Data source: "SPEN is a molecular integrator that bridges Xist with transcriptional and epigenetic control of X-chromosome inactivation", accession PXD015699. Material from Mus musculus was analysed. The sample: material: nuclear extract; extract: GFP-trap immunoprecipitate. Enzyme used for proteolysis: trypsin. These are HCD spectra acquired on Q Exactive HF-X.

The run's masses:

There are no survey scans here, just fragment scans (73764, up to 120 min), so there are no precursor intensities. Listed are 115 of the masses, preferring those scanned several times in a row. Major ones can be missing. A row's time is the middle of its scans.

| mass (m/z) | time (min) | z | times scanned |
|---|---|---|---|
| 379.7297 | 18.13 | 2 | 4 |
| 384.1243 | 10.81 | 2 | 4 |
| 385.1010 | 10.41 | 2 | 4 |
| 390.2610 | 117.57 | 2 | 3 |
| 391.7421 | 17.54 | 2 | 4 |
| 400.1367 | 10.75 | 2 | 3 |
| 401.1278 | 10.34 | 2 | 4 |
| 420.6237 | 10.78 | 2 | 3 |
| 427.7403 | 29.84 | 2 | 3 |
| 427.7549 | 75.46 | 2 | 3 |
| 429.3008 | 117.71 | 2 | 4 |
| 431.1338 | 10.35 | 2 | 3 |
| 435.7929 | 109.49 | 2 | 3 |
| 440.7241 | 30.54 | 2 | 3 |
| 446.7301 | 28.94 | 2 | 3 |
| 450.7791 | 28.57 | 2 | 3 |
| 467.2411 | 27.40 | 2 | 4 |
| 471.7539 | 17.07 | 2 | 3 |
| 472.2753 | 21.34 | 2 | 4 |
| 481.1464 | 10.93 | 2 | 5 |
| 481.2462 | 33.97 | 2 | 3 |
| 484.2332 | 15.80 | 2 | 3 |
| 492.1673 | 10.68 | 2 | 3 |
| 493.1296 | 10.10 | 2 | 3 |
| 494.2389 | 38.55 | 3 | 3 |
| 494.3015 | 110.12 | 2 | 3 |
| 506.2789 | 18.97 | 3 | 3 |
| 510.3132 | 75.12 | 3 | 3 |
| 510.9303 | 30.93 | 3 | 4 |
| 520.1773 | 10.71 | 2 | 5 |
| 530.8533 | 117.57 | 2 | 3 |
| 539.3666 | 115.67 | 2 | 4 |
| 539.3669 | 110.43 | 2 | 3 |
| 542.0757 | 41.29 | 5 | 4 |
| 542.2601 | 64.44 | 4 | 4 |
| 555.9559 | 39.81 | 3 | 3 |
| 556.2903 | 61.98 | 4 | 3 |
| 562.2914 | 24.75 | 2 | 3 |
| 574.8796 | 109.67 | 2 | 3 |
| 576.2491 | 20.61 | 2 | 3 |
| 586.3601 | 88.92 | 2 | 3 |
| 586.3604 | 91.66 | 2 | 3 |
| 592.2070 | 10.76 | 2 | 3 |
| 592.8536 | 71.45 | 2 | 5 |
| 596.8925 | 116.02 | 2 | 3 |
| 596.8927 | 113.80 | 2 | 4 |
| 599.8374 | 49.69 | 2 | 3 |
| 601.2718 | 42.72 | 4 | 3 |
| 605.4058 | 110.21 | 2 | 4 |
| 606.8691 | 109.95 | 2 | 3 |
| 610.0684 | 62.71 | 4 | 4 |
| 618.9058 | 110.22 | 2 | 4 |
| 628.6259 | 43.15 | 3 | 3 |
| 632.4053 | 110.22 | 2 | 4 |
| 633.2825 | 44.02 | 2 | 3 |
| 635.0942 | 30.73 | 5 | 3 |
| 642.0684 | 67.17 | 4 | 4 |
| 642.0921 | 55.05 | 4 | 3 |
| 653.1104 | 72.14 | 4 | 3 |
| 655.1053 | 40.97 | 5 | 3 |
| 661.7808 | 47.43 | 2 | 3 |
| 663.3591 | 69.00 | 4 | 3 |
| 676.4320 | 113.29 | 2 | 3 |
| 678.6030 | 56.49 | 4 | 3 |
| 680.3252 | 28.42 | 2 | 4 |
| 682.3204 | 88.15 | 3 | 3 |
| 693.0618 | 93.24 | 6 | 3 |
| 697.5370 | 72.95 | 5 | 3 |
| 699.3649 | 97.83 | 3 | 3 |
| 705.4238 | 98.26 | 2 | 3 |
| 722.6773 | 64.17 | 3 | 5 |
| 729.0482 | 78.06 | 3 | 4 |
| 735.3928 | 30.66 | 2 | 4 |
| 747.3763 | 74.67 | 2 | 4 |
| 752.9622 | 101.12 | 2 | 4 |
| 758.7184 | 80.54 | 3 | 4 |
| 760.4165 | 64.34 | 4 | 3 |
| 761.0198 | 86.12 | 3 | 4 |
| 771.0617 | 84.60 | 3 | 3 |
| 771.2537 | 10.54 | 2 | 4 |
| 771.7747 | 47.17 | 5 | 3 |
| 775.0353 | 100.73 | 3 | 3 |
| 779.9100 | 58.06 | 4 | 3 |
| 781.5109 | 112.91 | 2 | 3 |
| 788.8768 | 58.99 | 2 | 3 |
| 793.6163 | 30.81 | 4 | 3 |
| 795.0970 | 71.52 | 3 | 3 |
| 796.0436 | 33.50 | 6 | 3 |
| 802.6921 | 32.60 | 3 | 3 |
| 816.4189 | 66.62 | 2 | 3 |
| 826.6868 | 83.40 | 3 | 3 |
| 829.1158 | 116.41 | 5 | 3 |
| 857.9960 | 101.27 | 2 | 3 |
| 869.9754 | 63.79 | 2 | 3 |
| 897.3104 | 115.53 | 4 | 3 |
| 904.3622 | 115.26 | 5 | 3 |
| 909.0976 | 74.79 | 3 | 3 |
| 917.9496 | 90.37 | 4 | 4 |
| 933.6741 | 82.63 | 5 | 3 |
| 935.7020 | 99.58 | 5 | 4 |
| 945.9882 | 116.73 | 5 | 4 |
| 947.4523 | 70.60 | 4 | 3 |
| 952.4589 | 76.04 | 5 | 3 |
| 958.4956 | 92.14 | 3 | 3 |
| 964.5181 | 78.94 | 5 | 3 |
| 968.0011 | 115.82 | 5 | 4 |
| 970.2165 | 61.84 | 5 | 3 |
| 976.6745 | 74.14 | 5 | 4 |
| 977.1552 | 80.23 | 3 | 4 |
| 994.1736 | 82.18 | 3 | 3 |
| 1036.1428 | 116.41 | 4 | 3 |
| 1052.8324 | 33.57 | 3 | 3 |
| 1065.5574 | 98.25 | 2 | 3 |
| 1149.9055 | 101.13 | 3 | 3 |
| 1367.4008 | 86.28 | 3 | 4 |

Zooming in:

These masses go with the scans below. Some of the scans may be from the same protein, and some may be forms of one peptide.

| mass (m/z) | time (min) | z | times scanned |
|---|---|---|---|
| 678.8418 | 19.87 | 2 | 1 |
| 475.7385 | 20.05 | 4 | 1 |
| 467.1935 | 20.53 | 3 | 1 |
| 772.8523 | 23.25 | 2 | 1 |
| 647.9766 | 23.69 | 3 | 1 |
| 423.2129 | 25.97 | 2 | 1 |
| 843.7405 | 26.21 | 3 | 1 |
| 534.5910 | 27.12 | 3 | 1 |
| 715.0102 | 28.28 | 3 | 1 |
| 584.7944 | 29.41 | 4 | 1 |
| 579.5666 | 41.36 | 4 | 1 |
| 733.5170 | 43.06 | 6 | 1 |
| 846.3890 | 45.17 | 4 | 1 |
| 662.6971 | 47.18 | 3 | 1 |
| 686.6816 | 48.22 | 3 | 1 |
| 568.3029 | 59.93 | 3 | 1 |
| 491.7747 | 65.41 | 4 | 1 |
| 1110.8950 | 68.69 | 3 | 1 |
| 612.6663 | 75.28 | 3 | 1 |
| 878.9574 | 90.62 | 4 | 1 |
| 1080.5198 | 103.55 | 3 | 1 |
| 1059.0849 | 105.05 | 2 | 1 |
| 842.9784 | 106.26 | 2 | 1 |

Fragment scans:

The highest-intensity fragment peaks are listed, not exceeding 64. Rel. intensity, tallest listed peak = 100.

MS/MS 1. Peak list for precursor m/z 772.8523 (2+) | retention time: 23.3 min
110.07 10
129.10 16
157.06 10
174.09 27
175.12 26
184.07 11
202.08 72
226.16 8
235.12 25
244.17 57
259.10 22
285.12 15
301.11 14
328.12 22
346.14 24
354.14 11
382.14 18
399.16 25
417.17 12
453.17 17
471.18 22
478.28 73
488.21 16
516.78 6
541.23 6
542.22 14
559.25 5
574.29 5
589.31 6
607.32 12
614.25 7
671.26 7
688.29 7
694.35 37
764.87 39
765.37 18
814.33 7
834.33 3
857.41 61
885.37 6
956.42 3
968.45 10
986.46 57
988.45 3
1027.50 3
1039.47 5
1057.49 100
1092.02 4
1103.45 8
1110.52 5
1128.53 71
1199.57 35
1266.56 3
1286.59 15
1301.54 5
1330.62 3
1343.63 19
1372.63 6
Best match: NSGSAAAEYSEPHPK
Assignment confidence: 99%
From: Zinc finger protein 217 (Zfp217, Q3U0X6)
Ions assigned: 110.07 (imm H), 129.10 (y1-H2O+), 174.09 (a2+), 184.07 (b2-H2O+), 202.08 (b2+), 226.16 (y2-H2O+), 235.12 (PH internal), 244.17 (y2+), 259.10 (b3+), 328.12 (b4-H2O+), 346.14 (b4+), 399.16 (b5-H2O+), 417.17 (b5+), 471.18 (b6-NH3+), 478.28 (y4+), 488.21 (b6+), 541.23 (b7-H2O+), 542.22 (b7-NH3+), 559.25 (b7+), 589.31 (y5-H2O+), 607.32 (y5+), 671.26 (b8-NH3+), 688.29 (b8+), 694.35 (y6+), 834.33 (b9-NH3+), 857.41 (y7+), 968.45 (y8-H2O+), 986.46 (y8+), 1057.49 (y9+), 1110.52 (y10-H2O+), 1128.53 (y10+), 1199.57 (y11+), 1286.59 (y12+), 1301.54 (b13+), 1343.63 (y13+)

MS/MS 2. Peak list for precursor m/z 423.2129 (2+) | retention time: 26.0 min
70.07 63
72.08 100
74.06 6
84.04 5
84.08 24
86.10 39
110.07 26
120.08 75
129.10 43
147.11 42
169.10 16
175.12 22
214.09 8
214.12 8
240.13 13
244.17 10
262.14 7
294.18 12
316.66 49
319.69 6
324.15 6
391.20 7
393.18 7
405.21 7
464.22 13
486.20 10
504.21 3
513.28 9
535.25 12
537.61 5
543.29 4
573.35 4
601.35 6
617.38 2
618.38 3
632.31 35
Best match: GGVPAAMDK
Assignment confidence: 99%
From: Zinc finger protein 217 (Zfp217, Q3U0X6)
Ions assigned: 70.07 (imm P), 72.08 (imm V), 84.08 (imm K-NH3), 129.10 (y1-H2O+), 147.11 (y1+), 169.10 (PA internal), 214.12 (b3+), 240.13 (PAA internal), 262.14 (y2+), 316.66 (y6++), 393.18 (y3+), 464.22 (y4+), 486.20 (PAAMD internal), 535.25 (y5+), 632.31 (y6+)

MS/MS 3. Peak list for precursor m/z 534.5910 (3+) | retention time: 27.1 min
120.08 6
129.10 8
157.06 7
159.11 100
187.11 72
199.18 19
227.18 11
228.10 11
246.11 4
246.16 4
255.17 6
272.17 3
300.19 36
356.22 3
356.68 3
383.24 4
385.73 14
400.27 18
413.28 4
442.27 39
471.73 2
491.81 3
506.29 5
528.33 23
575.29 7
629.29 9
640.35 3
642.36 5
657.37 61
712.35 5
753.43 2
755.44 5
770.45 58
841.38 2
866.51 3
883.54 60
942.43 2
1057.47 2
Best match: SSAVSLDTEHAGTNGR
Assignment confidence: 90%
From: Zinc finger protein 217 (Zfp217, Q3U0X6)
Ions assigned: 157.06 (b2-H2O+), 228.10 (b3-H2O+), 246.11 (b3+), 356.68 (y7++), 471.73 (y9++), 575.29 (y6+), 629.29 (y12++), 712.35 (y7+), 841.38 (y8+), 942.43 (y9+), 1057.47 (y10+)
Apparently also in the isolation window: SVLLEQPRK (2+), giving 187.11 (b2+), 300.19 (b3+), 400.27 (y3+), 413.28 (b4+), 528.33 (y4+), 657.37 (y5+), 770.45 (y6+), 883.54 (y7+)

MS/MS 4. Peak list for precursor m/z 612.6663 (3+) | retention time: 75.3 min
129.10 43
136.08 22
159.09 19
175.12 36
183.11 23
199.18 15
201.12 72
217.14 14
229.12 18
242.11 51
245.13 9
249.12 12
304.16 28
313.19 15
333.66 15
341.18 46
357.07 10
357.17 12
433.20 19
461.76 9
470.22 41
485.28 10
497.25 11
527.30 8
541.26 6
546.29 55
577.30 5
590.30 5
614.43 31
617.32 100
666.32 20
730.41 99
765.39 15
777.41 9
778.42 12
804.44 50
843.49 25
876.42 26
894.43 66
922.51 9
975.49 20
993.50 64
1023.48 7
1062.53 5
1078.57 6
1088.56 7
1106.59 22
Best match: EVPRAPEDVILALEER
Assignment confidence: 99%
From: RNA N(6)-adenosine-methyltransferase METTL16 (Mettl16, Q9CQG2)
Ions assigned: 175.12 (y1+), 201.12 (a2+), 229.12 (b2+), 304.16 (y2+), 433.20 (y3+), 497.25 (b9++), 546.29 (y4+), 617.32 (y5+), 666.32 (PRAPED internal), 730.41 (y6+), 804.44 (y14++), 843.49 (y7+), 876.42 (b8-H2O+), 894.43 (b8+), 975.49 (b9-H2O+), 993.50 (b9+), 1106.59 (b10+)

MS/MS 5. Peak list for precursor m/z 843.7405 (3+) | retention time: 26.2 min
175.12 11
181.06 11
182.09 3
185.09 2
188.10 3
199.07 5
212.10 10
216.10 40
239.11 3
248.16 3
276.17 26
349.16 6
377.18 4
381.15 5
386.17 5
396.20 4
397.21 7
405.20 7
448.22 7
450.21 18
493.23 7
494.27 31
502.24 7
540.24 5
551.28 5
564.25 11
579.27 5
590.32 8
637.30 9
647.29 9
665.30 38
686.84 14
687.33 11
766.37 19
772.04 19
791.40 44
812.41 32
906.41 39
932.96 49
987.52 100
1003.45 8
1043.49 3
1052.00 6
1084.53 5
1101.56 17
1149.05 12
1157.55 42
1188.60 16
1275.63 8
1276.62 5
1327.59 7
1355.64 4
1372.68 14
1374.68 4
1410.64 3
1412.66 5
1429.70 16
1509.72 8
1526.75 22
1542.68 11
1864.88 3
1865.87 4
Best match: SQPNHTPSGPPGPSSNPVSNGKETR
Assignment confidence: 99%
From: SOSS complex subunit B1 (Nabp2, Q8R2Y9)
Ions assigned: 175.12 (y1+), 185.09 (PS internal), 188.10 (a2+), 199.07 (b2-NH3+), 212.10 (PN internal), 216.10 (b2+), 239.11 (HT internal), 276.17 (y2+), 349.16 (PNH internal), 386.17 (PSSN internal), 396.20 (y7++), 405.20 (y3+), 450.21 (PNHT internal), 493.23 (b10-H2O++), 494.27 (y9++), 502.24 (b10++), 540.24 (PGPSSN internal), 551.28 (y10++), 564.25 (b5+), 579.27 (b12++), 590.32 (y5+), 647.29 (b6-H2O+), 665.30 (b6+), 686.84 (y13++), 687.33 (y6-NH3+), 772.04 (y23+++), 791.40 (y7+), 812.41 (y16++), 906.41 (b9+), 932.96 (y19++), 987.52 (y9+), 1003.45 (b10+), 1043.49 (y21-NH3++), 1052.00 (y21++), 1084.53 (y10-NH3+), 1101.56 (y10+), 1149.05 (y23-NH3++), 1188.60 (y11+), 1275.63 (y12+), 1355.64 (y13-NH3+), 1372.68 (y13+), 1410.64 (b15-H2O+), 1412.66 (y14-NH3+), 1429.70 (y14+), 1509.72 (y15-NH3+), 1526.75 (y15+), 1542.68 (b16+)

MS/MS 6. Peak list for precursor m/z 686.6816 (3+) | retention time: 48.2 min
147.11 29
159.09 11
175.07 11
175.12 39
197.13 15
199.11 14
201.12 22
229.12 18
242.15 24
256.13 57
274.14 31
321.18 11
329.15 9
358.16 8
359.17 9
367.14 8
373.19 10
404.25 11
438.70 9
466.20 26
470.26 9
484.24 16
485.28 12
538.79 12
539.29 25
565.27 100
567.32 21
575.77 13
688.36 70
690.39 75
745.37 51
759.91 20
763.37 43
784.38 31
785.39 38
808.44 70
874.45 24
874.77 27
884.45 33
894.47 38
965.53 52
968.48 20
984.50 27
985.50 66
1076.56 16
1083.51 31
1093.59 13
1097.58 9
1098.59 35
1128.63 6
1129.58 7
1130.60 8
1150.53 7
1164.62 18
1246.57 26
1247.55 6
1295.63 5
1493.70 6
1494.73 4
Best match: HNDVVPTMAQGVIEYKEK
Assignment confidence: 99%
From: [Pyruvate dehydrogenase (acetyl-transferring)] kinase isozyme 3, mitochondrial (Pdk3, Q922H2)
Ions assigned: 147.11 (y1+), 329.15 (NDV internal), 367.14 (b3+), 373.19 (b7-H2O++), 404.25 (y3+), 438.70 (b8-H2O++), 466.20 (b4+), 538.79 (y9-NH3++), 565.27 (b5+), 567.32 (y4+), 575.77 (b11++), 745.37 (b7-H2O+), 763.37 (b7+), 965.53 (y8+), 1076.56 (y9-NH3+), 1093.59 (y9+), 1150.53 (b11+), 1164.62 (y10+)
Apparently also in the isolation window: SSVLTVSNVYSSK (2+), giving 175.07 (b2+), 274.14 (b3+), 321.18 (y3+), 484.24 (y4+), 784.38 (y7+), 984.50 (y9+), 1097.58 (y10+)

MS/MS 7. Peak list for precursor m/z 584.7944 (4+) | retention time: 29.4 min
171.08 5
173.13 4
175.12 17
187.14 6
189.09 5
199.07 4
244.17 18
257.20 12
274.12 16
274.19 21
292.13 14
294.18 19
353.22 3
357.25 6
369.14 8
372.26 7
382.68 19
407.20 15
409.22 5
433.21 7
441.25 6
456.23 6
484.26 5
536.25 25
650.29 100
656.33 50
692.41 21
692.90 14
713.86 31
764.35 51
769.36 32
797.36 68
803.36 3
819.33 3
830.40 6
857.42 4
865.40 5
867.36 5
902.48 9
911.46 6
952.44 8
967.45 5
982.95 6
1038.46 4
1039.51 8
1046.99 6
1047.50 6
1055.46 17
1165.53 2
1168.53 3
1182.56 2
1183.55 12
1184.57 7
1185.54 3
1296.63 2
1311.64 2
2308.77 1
Best match: RSYENFIGNTHYRPNDKKP
Assignment confidence: 99%
From: Zinc finger protein 217 (Zfp217, Q3U0X6)
Ions assigned: 244.17 (y2+), 372.26 (y3+), 407.20 (b3+), 536.25 (b4+), 650.29 (b5+), 713.86 (y12++), 769.36 (a6+), 797.36 (b6+), 967.45 (b8+), 982.95 (b16++), 1165.53 (b10-NH3+), 1182.56 (b10+)

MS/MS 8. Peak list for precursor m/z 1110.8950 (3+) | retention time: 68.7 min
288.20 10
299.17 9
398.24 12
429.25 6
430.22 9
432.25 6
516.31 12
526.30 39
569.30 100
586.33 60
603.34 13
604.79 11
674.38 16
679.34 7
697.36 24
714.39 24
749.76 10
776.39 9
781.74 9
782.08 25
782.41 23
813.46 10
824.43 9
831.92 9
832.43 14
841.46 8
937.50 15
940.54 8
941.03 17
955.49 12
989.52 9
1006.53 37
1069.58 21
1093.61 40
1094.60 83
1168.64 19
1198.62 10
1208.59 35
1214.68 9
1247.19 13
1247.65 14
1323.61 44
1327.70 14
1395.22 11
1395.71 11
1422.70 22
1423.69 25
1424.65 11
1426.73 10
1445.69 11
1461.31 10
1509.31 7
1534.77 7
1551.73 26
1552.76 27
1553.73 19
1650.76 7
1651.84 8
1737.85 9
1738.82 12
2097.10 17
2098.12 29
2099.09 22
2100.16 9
Best match: LISQTGPVHAPIFTMSVEVDGSNFEASGPSKK
Assignment confidence: 90%
From: Interleukin enhancer-binding factor 3 (Ilf3, Q9Z1X4)
Ions assigned: 429.25 (APIF internal), 516.31 (y5+), 526.30 (b5-NH3+), 586.33 (y6-NH3+), 603.34 (y6+), 604.79 (y12++), 674.38 (y7+), 831.92 (b16-H2O++), 832.43 (b16-NH3++), 1208.59 (y12+), 1214.68 (b12+), 1323.61 (y13+), 1422.70 (y14+), 1551.73 (y15+), 1552.76 (y30++), 1650.76 (y16+), 1737.85 (y17+)

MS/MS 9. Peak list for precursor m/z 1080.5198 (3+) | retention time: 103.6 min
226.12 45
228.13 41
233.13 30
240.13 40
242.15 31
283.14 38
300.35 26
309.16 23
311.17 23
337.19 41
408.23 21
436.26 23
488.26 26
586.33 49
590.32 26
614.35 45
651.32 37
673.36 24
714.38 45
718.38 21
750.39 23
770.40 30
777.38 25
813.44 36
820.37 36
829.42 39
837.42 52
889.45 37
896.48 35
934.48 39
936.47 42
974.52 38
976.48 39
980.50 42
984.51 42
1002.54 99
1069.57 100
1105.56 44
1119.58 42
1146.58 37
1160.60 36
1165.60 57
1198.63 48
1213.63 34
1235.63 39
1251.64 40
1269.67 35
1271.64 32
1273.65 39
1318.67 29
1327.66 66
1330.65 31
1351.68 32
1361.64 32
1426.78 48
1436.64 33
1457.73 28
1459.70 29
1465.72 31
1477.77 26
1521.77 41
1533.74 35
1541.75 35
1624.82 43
Best match: unidentified

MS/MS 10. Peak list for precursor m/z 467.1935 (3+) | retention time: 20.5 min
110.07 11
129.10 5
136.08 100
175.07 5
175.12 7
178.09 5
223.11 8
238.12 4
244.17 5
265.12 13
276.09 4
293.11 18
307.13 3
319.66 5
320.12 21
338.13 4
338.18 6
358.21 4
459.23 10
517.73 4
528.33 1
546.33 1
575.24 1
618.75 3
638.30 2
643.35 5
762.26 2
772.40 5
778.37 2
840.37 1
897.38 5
Best match: YSDHGSDYHYR
Assignment confidence: 99%
From: RNA-binding protein 7 (Rbm7, Q9CQT2)
Ions assigned: 110.07 (imm H), 136.08 (imm Y), 175.12 (y1+), 223.11 (a2+), 238.12 (y3++), 319.66 (y4++), 338.13 (a3+), 338.18 (y2+), 517.73 (y8++), 575.24 (y9++), 618.75 (y10++), 638.30 (y4+), 762.26 (b7+), 840.37 (y6+), 897.38 (y7+)

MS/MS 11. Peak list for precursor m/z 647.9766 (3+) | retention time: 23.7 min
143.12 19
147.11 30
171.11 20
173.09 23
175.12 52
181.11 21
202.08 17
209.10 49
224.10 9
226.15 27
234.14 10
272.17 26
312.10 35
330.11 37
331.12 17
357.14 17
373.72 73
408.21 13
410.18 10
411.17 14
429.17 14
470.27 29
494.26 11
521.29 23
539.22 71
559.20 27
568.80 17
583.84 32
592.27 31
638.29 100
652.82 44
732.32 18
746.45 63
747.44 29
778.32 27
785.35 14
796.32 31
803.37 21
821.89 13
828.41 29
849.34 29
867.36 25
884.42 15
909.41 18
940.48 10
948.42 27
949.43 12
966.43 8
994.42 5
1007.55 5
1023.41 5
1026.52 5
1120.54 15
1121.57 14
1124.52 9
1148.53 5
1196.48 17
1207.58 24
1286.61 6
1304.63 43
Best match: HANSEVPSGDSDPKLSSSK
Assignment confidence: 99%
From: Zinc finger protein 217 (Zfp217, Q3U0X6)
Ions assigned: 147.11 (y1+), 181.11 (a2+), 202.08 (NS internal), 209.10 (b2+), 226.15 (PK internal), 234.14 (y2+), 357.14 (PSGD internal), 373.72 (y7++), 408.21 (y4+), 410.18 (b4+), 521.29 (y5+), 539.22 (b5+), 559.20 (PSGDSD internal), 638.29 (b6+), 652.82 (y13++), 966.43 (a10+), 994.42 (b10+), 1120.54 (y11+), 1196.48 (b12+), 1207.58 (y12+), 1286.61 (y13-H2O+), 1304.63 (y13+)

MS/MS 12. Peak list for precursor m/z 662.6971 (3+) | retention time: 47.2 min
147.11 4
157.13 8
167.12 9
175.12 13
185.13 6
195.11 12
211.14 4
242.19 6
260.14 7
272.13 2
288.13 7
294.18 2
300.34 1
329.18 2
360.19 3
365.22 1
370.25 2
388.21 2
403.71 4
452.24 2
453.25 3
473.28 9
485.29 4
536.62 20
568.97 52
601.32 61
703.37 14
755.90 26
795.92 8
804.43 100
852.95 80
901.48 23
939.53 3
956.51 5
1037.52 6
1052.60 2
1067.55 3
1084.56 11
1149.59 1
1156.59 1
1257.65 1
Best match: LAPPPPRTPEQVTEIANR
Assignment confidence: 99%
From: Mitochondrial import inner membrane translocase subunit TIM50 (Timm50, Q9D880)
Ions assigned: 157.13 (a2+), 167.12 (b2-H2O+), 175.12 (y1+), 185.13 (b2+), 195.11 (PP internal), 272.13 (y2-NH3+), 473.28 (y4+), 568.97 (y15+++), 601.32 (y16+++), 703.37 (y6+), 755.90 (y13++), 795.92 (y14-NH3++), 804.43 (y14++), 852.95 (y15++), 901.48 (y16++), 1156.59 (y10+), 1257.65 (y11+)

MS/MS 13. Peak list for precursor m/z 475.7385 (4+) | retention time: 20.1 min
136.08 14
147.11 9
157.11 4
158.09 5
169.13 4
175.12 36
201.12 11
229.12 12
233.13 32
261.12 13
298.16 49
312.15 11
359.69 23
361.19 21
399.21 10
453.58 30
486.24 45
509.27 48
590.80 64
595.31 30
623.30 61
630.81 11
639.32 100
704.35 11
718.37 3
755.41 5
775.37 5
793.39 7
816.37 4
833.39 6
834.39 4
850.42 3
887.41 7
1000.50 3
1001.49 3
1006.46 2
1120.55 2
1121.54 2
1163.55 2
Best match: RQNSHPYLADRHYSR
Assignment confidence: 99%
From: RNA-binding protein 7 (Rbm7, Q9CQT2)
Ions assigned: 136.08 (imm Y), 157.11 (y1-H2O+), 158.09 (y1-NH3+), 175.12 (y1+), 233.13 (PY-CO internal), 261.12 (PY internal), 312.15 (b5++), 359.69 (y5++), 399.21 (b3+), 486.24 (b4+), 509.27 (y8++), 590.80 (y9++), 595.31 (a5+), 623.30 (b5+), 630.81 (y10-NH3++), 639.32 (y10++), 718.37 (y5+), 816.37 (y6-NH3+), 887.41 (y7-NH3+), 1000.50 (y8-NH3+), 1163.55 (y9-NH3+)

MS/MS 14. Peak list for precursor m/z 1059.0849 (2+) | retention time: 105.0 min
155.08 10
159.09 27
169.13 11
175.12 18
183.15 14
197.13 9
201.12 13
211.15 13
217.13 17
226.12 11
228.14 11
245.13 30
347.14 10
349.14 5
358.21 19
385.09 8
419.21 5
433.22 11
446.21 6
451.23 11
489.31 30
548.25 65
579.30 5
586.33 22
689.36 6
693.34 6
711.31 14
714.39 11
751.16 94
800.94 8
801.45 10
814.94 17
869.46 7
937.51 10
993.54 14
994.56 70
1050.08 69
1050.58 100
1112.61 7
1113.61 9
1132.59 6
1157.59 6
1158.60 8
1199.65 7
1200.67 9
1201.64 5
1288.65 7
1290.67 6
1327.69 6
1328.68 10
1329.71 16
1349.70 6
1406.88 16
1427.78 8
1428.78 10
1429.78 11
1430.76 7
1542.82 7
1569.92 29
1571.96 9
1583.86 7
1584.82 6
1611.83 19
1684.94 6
Best match: EFRDYPPLRMPIIPFLL
Assignment confidence: 90%
From: Very-long-chain enoyl-CoA reductase (Tecr, Q9CY27)
Ions assigned: 183.15 (PL-CO internal), 211.15 (PL internal), 217.13 (PF-CO internal), 245.13 (PF internal), 358.21 (IPF internal), 419.21 (FRD internal), 433.22 (b3+), 489.31 (y4+), 548.25 (b4+), 579.30 (b9-NH3++), 693.34 (b11-NH3++), 711.31 (b5+), 814.94 (b13++), 993.54 (b16++), 994.56 (y16++), 1050.08 (p-H2O++), 1050.58 (p-NH3++), 1157.59 (b9-NH3+), 1158.60 (b9-NH3+ isotope), 1406.88 (y12+), 1569.92 (y13+), 1611.83 (b13-NH3+), 1684.94 (y14+)

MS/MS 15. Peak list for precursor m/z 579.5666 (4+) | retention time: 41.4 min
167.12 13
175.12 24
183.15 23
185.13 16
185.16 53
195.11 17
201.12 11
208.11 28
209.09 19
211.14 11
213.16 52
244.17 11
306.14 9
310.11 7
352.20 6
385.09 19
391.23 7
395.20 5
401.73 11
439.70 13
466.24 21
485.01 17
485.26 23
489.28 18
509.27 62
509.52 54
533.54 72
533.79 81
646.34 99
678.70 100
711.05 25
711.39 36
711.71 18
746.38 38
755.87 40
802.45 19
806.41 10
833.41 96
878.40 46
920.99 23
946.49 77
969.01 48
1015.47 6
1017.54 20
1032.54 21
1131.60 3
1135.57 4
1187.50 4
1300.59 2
Relative to scan 12, this peptide measures about 329.17 Da heavier. Shared peaks include scan 12's b2+. Moved by the same mass, divided by the ion's charge: that scan's y4+ to 802.45 (y8+ here), y6+ to 1032.54 (y10+ here), y14++ to 969.01 (y18++ here), y15++ to 1017.54 (y19++ here), y15+++ to 678.70 (y19+++ here).
Best match: LAPPPPRTPEQVTEIANRGGSK
Assignment confidence: 90%
From: Mitochondrial import inner membrane translocase subunit TIM50 (Timm50, Q9D880)
Ions assigned: 167.12 (b2-H2O+), 185.13 (b2+), 401.73 (y8++), 509.27 (y19++++), 509.52 (y19++++ isotope), 533.54 (y20++++), 533.79 (y20++++ isotope), 646.34 (y18+++), 678.70 (y19+++), 711.05 (y20+++), 711.39 (y20+++ isotope), 802.45 (y8+), 969.01 (y18++), 1017.54 (y19++), 1032.54 (y10+), 1131.60 (y11+)

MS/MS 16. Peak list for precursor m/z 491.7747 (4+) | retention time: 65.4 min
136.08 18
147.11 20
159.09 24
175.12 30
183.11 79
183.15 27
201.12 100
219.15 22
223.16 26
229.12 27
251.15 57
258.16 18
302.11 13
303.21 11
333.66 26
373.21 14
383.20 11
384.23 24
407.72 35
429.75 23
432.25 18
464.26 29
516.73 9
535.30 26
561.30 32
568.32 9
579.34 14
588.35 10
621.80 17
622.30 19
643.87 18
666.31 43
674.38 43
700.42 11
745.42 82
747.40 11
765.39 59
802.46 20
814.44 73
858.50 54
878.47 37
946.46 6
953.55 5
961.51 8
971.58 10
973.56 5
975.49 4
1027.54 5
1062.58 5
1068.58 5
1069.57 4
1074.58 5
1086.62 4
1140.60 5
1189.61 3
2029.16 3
Compared with scan 4, the neutral mass is about 128.09 Da heavier. Shared peaks include scan 4's b2+. Moved by the same mass: that scan's y1+ to 303.21 (y2+ here), y2+ to 432.25 (y3+ here), y3+ to 561.30 (y4+ here), y4+ to 674.38 (y5+ here), y5+ to 745.42 (y6+ here).
Best match: EVPRAPEDVILALEERK
Assignment confidence: 95%
From: RNA N(6)-adenosine-methyltransferase METTL16 (Mettl16, Q9CQG2)
Ions assigned: 147.11 (y1+), 201.12 (a2+), 229.12 (b2+), 303.21 (y2+), 373.21 (y6++), 429.75 (y7++), 432.25 (y3+), 464.26 (b4-H2O+), 535.30 (b5-H2O+), 561.30 (y4+), 674.38 (y5+), 745.42 (y6+), 858.50 (y7+), 971.58 (y8+), 975.49 (b9-H2O+)

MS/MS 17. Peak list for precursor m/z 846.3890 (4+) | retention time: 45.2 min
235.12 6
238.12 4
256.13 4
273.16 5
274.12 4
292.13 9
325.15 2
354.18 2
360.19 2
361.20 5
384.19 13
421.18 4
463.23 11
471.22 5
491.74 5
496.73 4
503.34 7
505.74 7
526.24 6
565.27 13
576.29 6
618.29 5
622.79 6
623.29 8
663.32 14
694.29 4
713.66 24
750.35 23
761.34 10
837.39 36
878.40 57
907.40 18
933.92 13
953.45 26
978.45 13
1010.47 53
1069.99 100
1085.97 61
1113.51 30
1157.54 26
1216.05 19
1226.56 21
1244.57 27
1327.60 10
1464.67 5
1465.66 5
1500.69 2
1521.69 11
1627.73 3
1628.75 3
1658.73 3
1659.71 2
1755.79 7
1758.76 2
Best match: FGSPHADQLGFSPSAQPHGHTFNQSSSSQWR
Assignment confidence: 99%
From: RNA-binding protein 7 (Rbm7, Q9CQT2)
Ions assigned: 235.12 (PH internal), 238.12 (PSA-H2O internal), 256.13 (PSA internal), 274.12 (b3-H2O+), 292.13 (b3+), 361.20 (y2+), 384.19 (PSAQ internal), 421.18 (PHAD internal), 496.73 (b10-H2O++), 505.74 (b10++), 526.24 (b5+), 576.29 (y4+), 622.79 (b12++), 623.29 (b12++ isotope), 663.32 (y5+), 694.29 (b7-H2O+), 713.66 (y19+++), 750.35 (y6+), 837.39 (y7+), 878.40 (y15++), 933.92 (y16-NH3++), 953.45 (b9+), 1010.47 (b10+), 1069.99 (y19++), 1113.51 (y20++), 1157.54 (b11+), 1226.56 (y10+), 1244.57 (b12+), 1327.60 (y11+), 1521.69 (y13+), 1658.73 (y14+), 1755.79 (y15+)

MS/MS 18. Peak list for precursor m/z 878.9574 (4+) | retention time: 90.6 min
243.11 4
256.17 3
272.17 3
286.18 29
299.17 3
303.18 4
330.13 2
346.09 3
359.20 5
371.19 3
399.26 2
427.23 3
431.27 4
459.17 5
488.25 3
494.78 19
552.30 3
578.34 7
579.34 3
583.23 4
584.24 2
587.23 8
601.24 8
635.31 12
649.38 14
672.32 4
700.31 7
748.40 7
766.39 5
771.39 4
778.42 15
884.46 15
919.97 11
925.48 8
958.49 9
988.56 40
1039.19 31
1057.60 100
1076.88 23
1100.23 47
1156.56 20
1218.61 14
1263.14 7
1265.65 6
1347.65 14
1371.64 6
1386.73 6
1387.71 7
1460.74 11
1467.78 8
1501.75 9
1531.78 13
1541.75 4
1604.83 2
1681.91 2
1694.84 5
Best match: TIALNQVEDVRTVLEHYALEDDPLEAFKQR
Assignment confidence: 99%
From: Mitochondrial import inner membrane translocase subunit TIM50 (Timm50, Q9D880)
Ions assigned: 243.11 (NQ internal), 286.18 (b3+), 299.17 (ALN internal), 303.18 (y2+), 399.26 (b4+), 427.23 (ALNQ internal), 431.27 (y3+), 494.78 (y8++), 552.30 (y9++), 578.34 (y4+), 649.38 (y5+), 766.39 (y13++), 778.42 (y6+), 988.56 (y8+), 1100.23 (y28+++), 1218.61 (y10+), 1263.14 (b22++), 1347.65 (y11+), 1460.74 (y12+), 1531.78 (y13+), 1681.91 (b15+), 1694.84 (y14+)

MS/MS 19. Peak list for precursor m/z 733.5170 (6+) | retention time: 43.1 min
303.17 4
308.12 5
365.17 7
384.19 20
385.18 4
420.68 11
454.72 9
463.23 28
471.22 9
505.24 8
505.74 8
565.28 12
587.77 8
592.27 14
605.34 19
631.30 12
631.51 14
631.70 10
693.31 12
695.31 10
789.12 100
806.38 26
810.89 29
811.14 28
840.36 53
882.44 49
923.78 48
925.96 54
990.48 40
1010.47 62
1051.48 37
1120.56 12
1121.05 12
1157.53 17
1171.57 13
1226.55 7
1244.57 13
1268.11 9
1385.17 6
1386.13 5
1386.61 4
Compared with scan 17, the neutral mass is about 1013.53 Da heavier. Recurring here: scan 17's b10+, b10++, b11+ and b12+. Moved by the same mass, divided by the ion's charge: that scan's y15++ to 1385.17 (y24++ here).
Best match: FGSPHADQLGFSPSAQPHGHTFNQSSSSQWRQDALSSQRK
Assignment confidence: 90%
From: RNA-binding protein 7 (Rbm7, Q9CQT2)
Ions assigned: 303.17 (y5++), 384.19 (PSAQ internal), 420.68 (b8++), 505.74 (b10++), 605.34 (y5+), 840.36 (b8+), 882.44 (y15++), 923.78 (y24+++), 925.96 (y16++), 1010.47 (b10+), 1157.53 (b11+), 1226.55 (b12-H2O+), 1244.57 (b12+), 1268.11 (y22++), 1385.17 (y24++)

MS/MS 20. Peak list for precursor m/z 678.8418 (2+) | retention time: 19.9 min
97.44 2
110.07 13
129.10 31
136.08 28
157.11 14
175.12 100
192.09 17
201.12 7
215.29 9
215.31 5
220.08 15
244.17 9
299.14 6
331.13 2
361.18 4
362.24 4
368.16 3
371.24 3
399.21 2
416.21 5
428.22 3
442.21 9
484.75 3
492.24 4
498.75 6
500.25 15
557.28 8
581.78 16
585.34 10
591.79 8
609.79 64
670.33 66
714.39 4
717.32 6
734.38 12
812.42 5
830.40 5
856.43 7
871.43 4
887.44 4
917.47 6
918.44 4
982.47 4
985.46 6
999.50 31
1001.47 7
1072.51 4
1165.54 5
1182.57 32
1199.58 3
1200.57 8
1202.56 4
Best match: RQNSHPYLADR
Assignment confidence: 99%
From: RNA-binding protein 7 (Rbm7, Q9CQT2)
Ions assigned: 110.07 (imm H), 136.08 (imm Y), 157.11 (y1-H2O+), 175.12 (y1+), 361.18 (y3+), 399.21 (b3+), 442.21 (b7++), 498.75 (b8++), 591.79 (b10++), 670.33 (p-NH3++), 734.38 (y6+), 871.43 (y7+), 1072.51 (y9+), 1165.54 (b10-NH3+), 1182.57 (b10+), 1200.57 (y10+)

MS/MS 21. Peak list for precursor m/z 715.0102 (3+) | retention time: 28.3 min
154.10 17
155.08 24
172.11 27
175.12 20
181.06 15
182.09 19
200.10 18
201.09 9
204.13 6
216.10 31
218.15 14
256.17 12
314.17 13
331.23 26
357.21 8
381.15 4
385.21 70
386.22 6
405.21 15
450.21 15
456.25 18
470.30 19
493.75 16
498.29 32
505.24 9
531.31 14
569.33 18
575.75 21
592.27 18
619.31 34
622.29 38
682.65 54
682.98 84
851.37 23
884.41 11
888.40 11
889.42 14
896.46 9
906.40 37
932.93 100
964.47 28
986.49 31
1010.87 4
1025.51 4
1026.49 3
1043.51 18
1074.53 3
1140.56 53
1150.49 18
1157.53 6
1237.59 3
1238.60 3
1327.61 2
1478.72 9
Relative to scan 5, the neutral mass is about 386.19 Da lighter. The peaks in common include that scan's b2+ and b9+. Moved by the same mass, divided by the ion's charge: that scan's y5+ to 204.13 (y2+ here), y7+ to 405.21 (y4+ here), y13+ to 986.49 (y10+ here), y13++ to 493.75 (y10++ here), y14+ to 1043.51 (y11+ here).
Best match: SQPNHTPSGPPGPSSNPVSNGK
Assignment confidence: 90%
From: SOSS complex subunit B1 (Nabp2, Q8R2Y9)
Ions assigned: 204.13 (y2+), 216.10 (b2+), 405.21 (y4+), 450.21 (PNHT internal), 493.75 (y10++), 619.31 (y13++), 888.40 (b9-H2O+), 906.40 (b9+), 964.47 (y20++), 986.49 (y10+), 1026.49 (y11-NH3+), 1043.51 (y11+), 1140.56 (y12+), 1157.53 (b12+), 1478.72 (y16+)

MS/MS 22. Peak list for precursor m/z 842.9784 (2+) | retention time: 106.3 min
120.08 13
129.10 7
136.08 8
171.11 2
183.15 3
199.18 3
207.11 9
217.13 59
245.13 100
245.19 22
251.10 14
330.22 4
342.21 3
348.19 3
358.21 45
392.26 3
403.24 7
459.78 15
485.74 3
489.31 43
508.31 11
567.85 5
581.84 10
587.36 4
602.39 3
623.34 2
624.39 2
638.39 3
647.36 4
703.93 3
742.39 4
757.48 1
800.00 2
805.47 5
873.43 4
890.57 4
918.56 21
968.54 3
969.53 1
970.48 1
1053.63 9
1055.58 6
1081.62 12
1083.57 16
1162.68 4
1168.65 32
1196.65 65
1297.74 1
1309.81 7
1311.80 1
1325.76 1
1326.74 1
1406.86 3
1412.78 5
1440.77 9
Best match: DYPPLRMPIIPFLL
Assignment confidence: 99%
From: Very-long-chain enoyl-CoA reductase (Tecr, Q9CY27)
Ions assigned: 120.08 (imm F), 136.08 (imm Y), 245.19 (y2+), 251.10 (a2+), 358.21 (IPF internal), 392.26 (y3+), 485.74 (b8++), 489.31 (y4+), 602.39 (y5+), 647.36 (b11++), 703.93 (y12++), 742.39 (b6+), 873.43 (b7+), 970.48 (b8+), 1055.58 (a9+), 1083.57 (b9+), 1168.65 (a10+), 1196.65 (b10+), 1309.81 (y11+), 1406.86 (y12+), 1412.78 (a12+), 1440.77 (b12+)

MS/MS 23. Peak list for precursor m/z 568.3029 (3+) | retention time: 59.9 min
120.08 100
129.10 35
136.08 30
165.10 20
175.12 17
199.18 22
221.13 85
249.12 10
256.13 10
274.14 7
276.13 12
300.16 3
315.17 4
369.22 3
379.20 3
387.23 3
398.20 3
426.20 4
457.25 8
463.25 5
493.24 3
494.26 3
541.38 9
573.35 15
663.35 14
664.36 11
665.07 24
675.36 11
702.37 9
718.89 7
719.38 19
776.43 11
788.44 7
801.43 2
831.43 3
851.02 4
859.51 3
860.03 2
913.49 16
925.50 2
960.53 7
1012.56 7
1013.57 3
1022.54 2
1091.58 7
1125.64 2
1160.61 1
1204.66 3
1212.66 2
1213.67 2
Best match: TFQNSLVHLGLNTMK
Assignment confidence: 99%
From: ATPase family gene 2 protein homolog A (Afg2a, Q3UMC0)
Ions assigned: 120.08 (imm F), 129.10 (y1-H2O+), 221.13 (a2+), 249.12 (b2+), 276.13 (FQ internal), 315.17 (NSL internal), 379.20 (y3+), 457.25 (y8++), 493.24 (y4+), 663.35 (y6+), 718.89 (y13-H2O++), 719.38 (y13-NH3++), 776.43 (y7+), 801.43 (y14++), 913.49 (y8+), 1012.56 (y9+), 1022.54 (b9-H2O+), 1125.64 (y10+), 1212.66 (y11+), 1213.67 (y11+ isotope)

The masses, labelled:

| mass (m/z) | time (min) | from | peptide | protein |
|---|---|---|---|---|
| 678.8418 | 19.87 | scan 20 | RQNSHPYLADR | Rbm7 |
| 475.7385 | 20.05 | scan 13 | RQNSHPYLADRHYSR | Rbm7 |
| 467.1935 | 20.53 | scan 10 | YSDHGSDYHYR | Rbm7 |
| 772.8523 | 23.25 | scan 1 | NSGSAAAEYSEPHPK | Zfp217 |
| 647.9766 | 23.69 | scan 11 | HANSEVPSGDSDPKLSSSK | Zfp217 |
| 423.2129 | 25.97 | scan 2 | GGVPAAMDK | Zfp217 |
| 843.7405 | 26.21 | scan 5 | SQPNHTPSGPPGPSSNPVSNGKETR | Nabp2 |
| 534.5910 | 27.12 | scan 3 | SSAVSLDTEHAGTNGR | Zfp217 |
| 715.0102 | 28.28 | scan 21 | SQPNHTPSGPPGPSSNPVSNGK | Nabp2 |
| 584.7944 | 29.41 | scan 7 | RSYENFIGNTHYRPNDKKP | Zfp217 |
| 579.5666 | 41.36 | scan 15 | LAPPPPRTPEQVTEIANRGGSK | Timm50 |
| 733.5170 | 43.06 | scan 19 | FGSPHADQLGFSPSAQPHGHTFNQSSSSQWRQDALSSQRK | Rbm7 |
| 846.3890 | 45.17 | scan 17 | FGSPHADQLGFSPSAQPHGHTFNQSSSSQWR | Rbm7 |
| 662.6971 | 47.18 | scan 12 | LAPPPPRTPEQVTEIANR | Timm50 |
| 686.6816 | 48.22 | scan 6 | HNDVVPTMAQGVIEYKEK | Pdk3 |
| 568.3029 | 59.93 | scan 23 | TFQNSLVHLGLNTMK | Afg2a |
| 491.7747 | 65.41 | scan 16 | EVPRAPEDVILALEERK | Mettl16 |
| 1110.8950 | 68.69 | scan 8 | LISQTGPVHAPIFTMSVEVDGSNFEASGPSKK | Ilf3 |
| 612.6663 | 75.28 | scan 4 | EVPRAPEDVILALEER | Mettl16 |
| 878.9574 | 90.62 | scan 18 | TIALNQVEDVRTVLEHYALEDDPLEAFKQR | Timm50 |
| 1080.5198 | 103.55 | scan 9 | unlabelled | - |
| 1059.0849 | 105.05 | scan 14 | EFRDYPPLRMPIIPFLL | Tecr |
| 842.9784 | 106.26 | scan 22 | DYPPLRMPIIPFLL | Tecr |

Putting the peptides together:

- Scans 1, 2, 3, 7 and 11: 5 peptides of Zinc finger protein 217 (Zfp217, Q3U0X6). These scans cover residues 361-379, 838-846, 897-911, 915-930 and 1023-1041 of its 1041 residues.
- Scans 4 and 16: 2 peptides of RNA N(6)-adenosine-methyltransferase METTL16 (Mettl16, Q9CQG2). These scans cover residues 394-410 of its 553 residues.
- Scans 5 and 21: 2 peptides of SOSS complex subunit B1 (Nabp2, Q8R2Y9). These scans cover residues 183-207 of its 212 residues.
- Scans 10, 13, 17, 19 and 20: 5 peptides of RNA-binding protein 7 (Rbm7, Q9CQT2). These scans cover residues 160-214 and 218-228 of its 265 residues.
- Scans 12, 15 and 18: 3 peptides of Mitochondrial import inner membrane translocase subunit TIM50 (Timm50, Q9D880). These scans cover residues 26-47 and 285-314 of its 353 residues.
- Scans 14 and 22: 2 peptides of Very-long-chain enoyl-CoA reductase (Tecr, Q9CY27). These scans cover residues 292-308 of its 308 residues.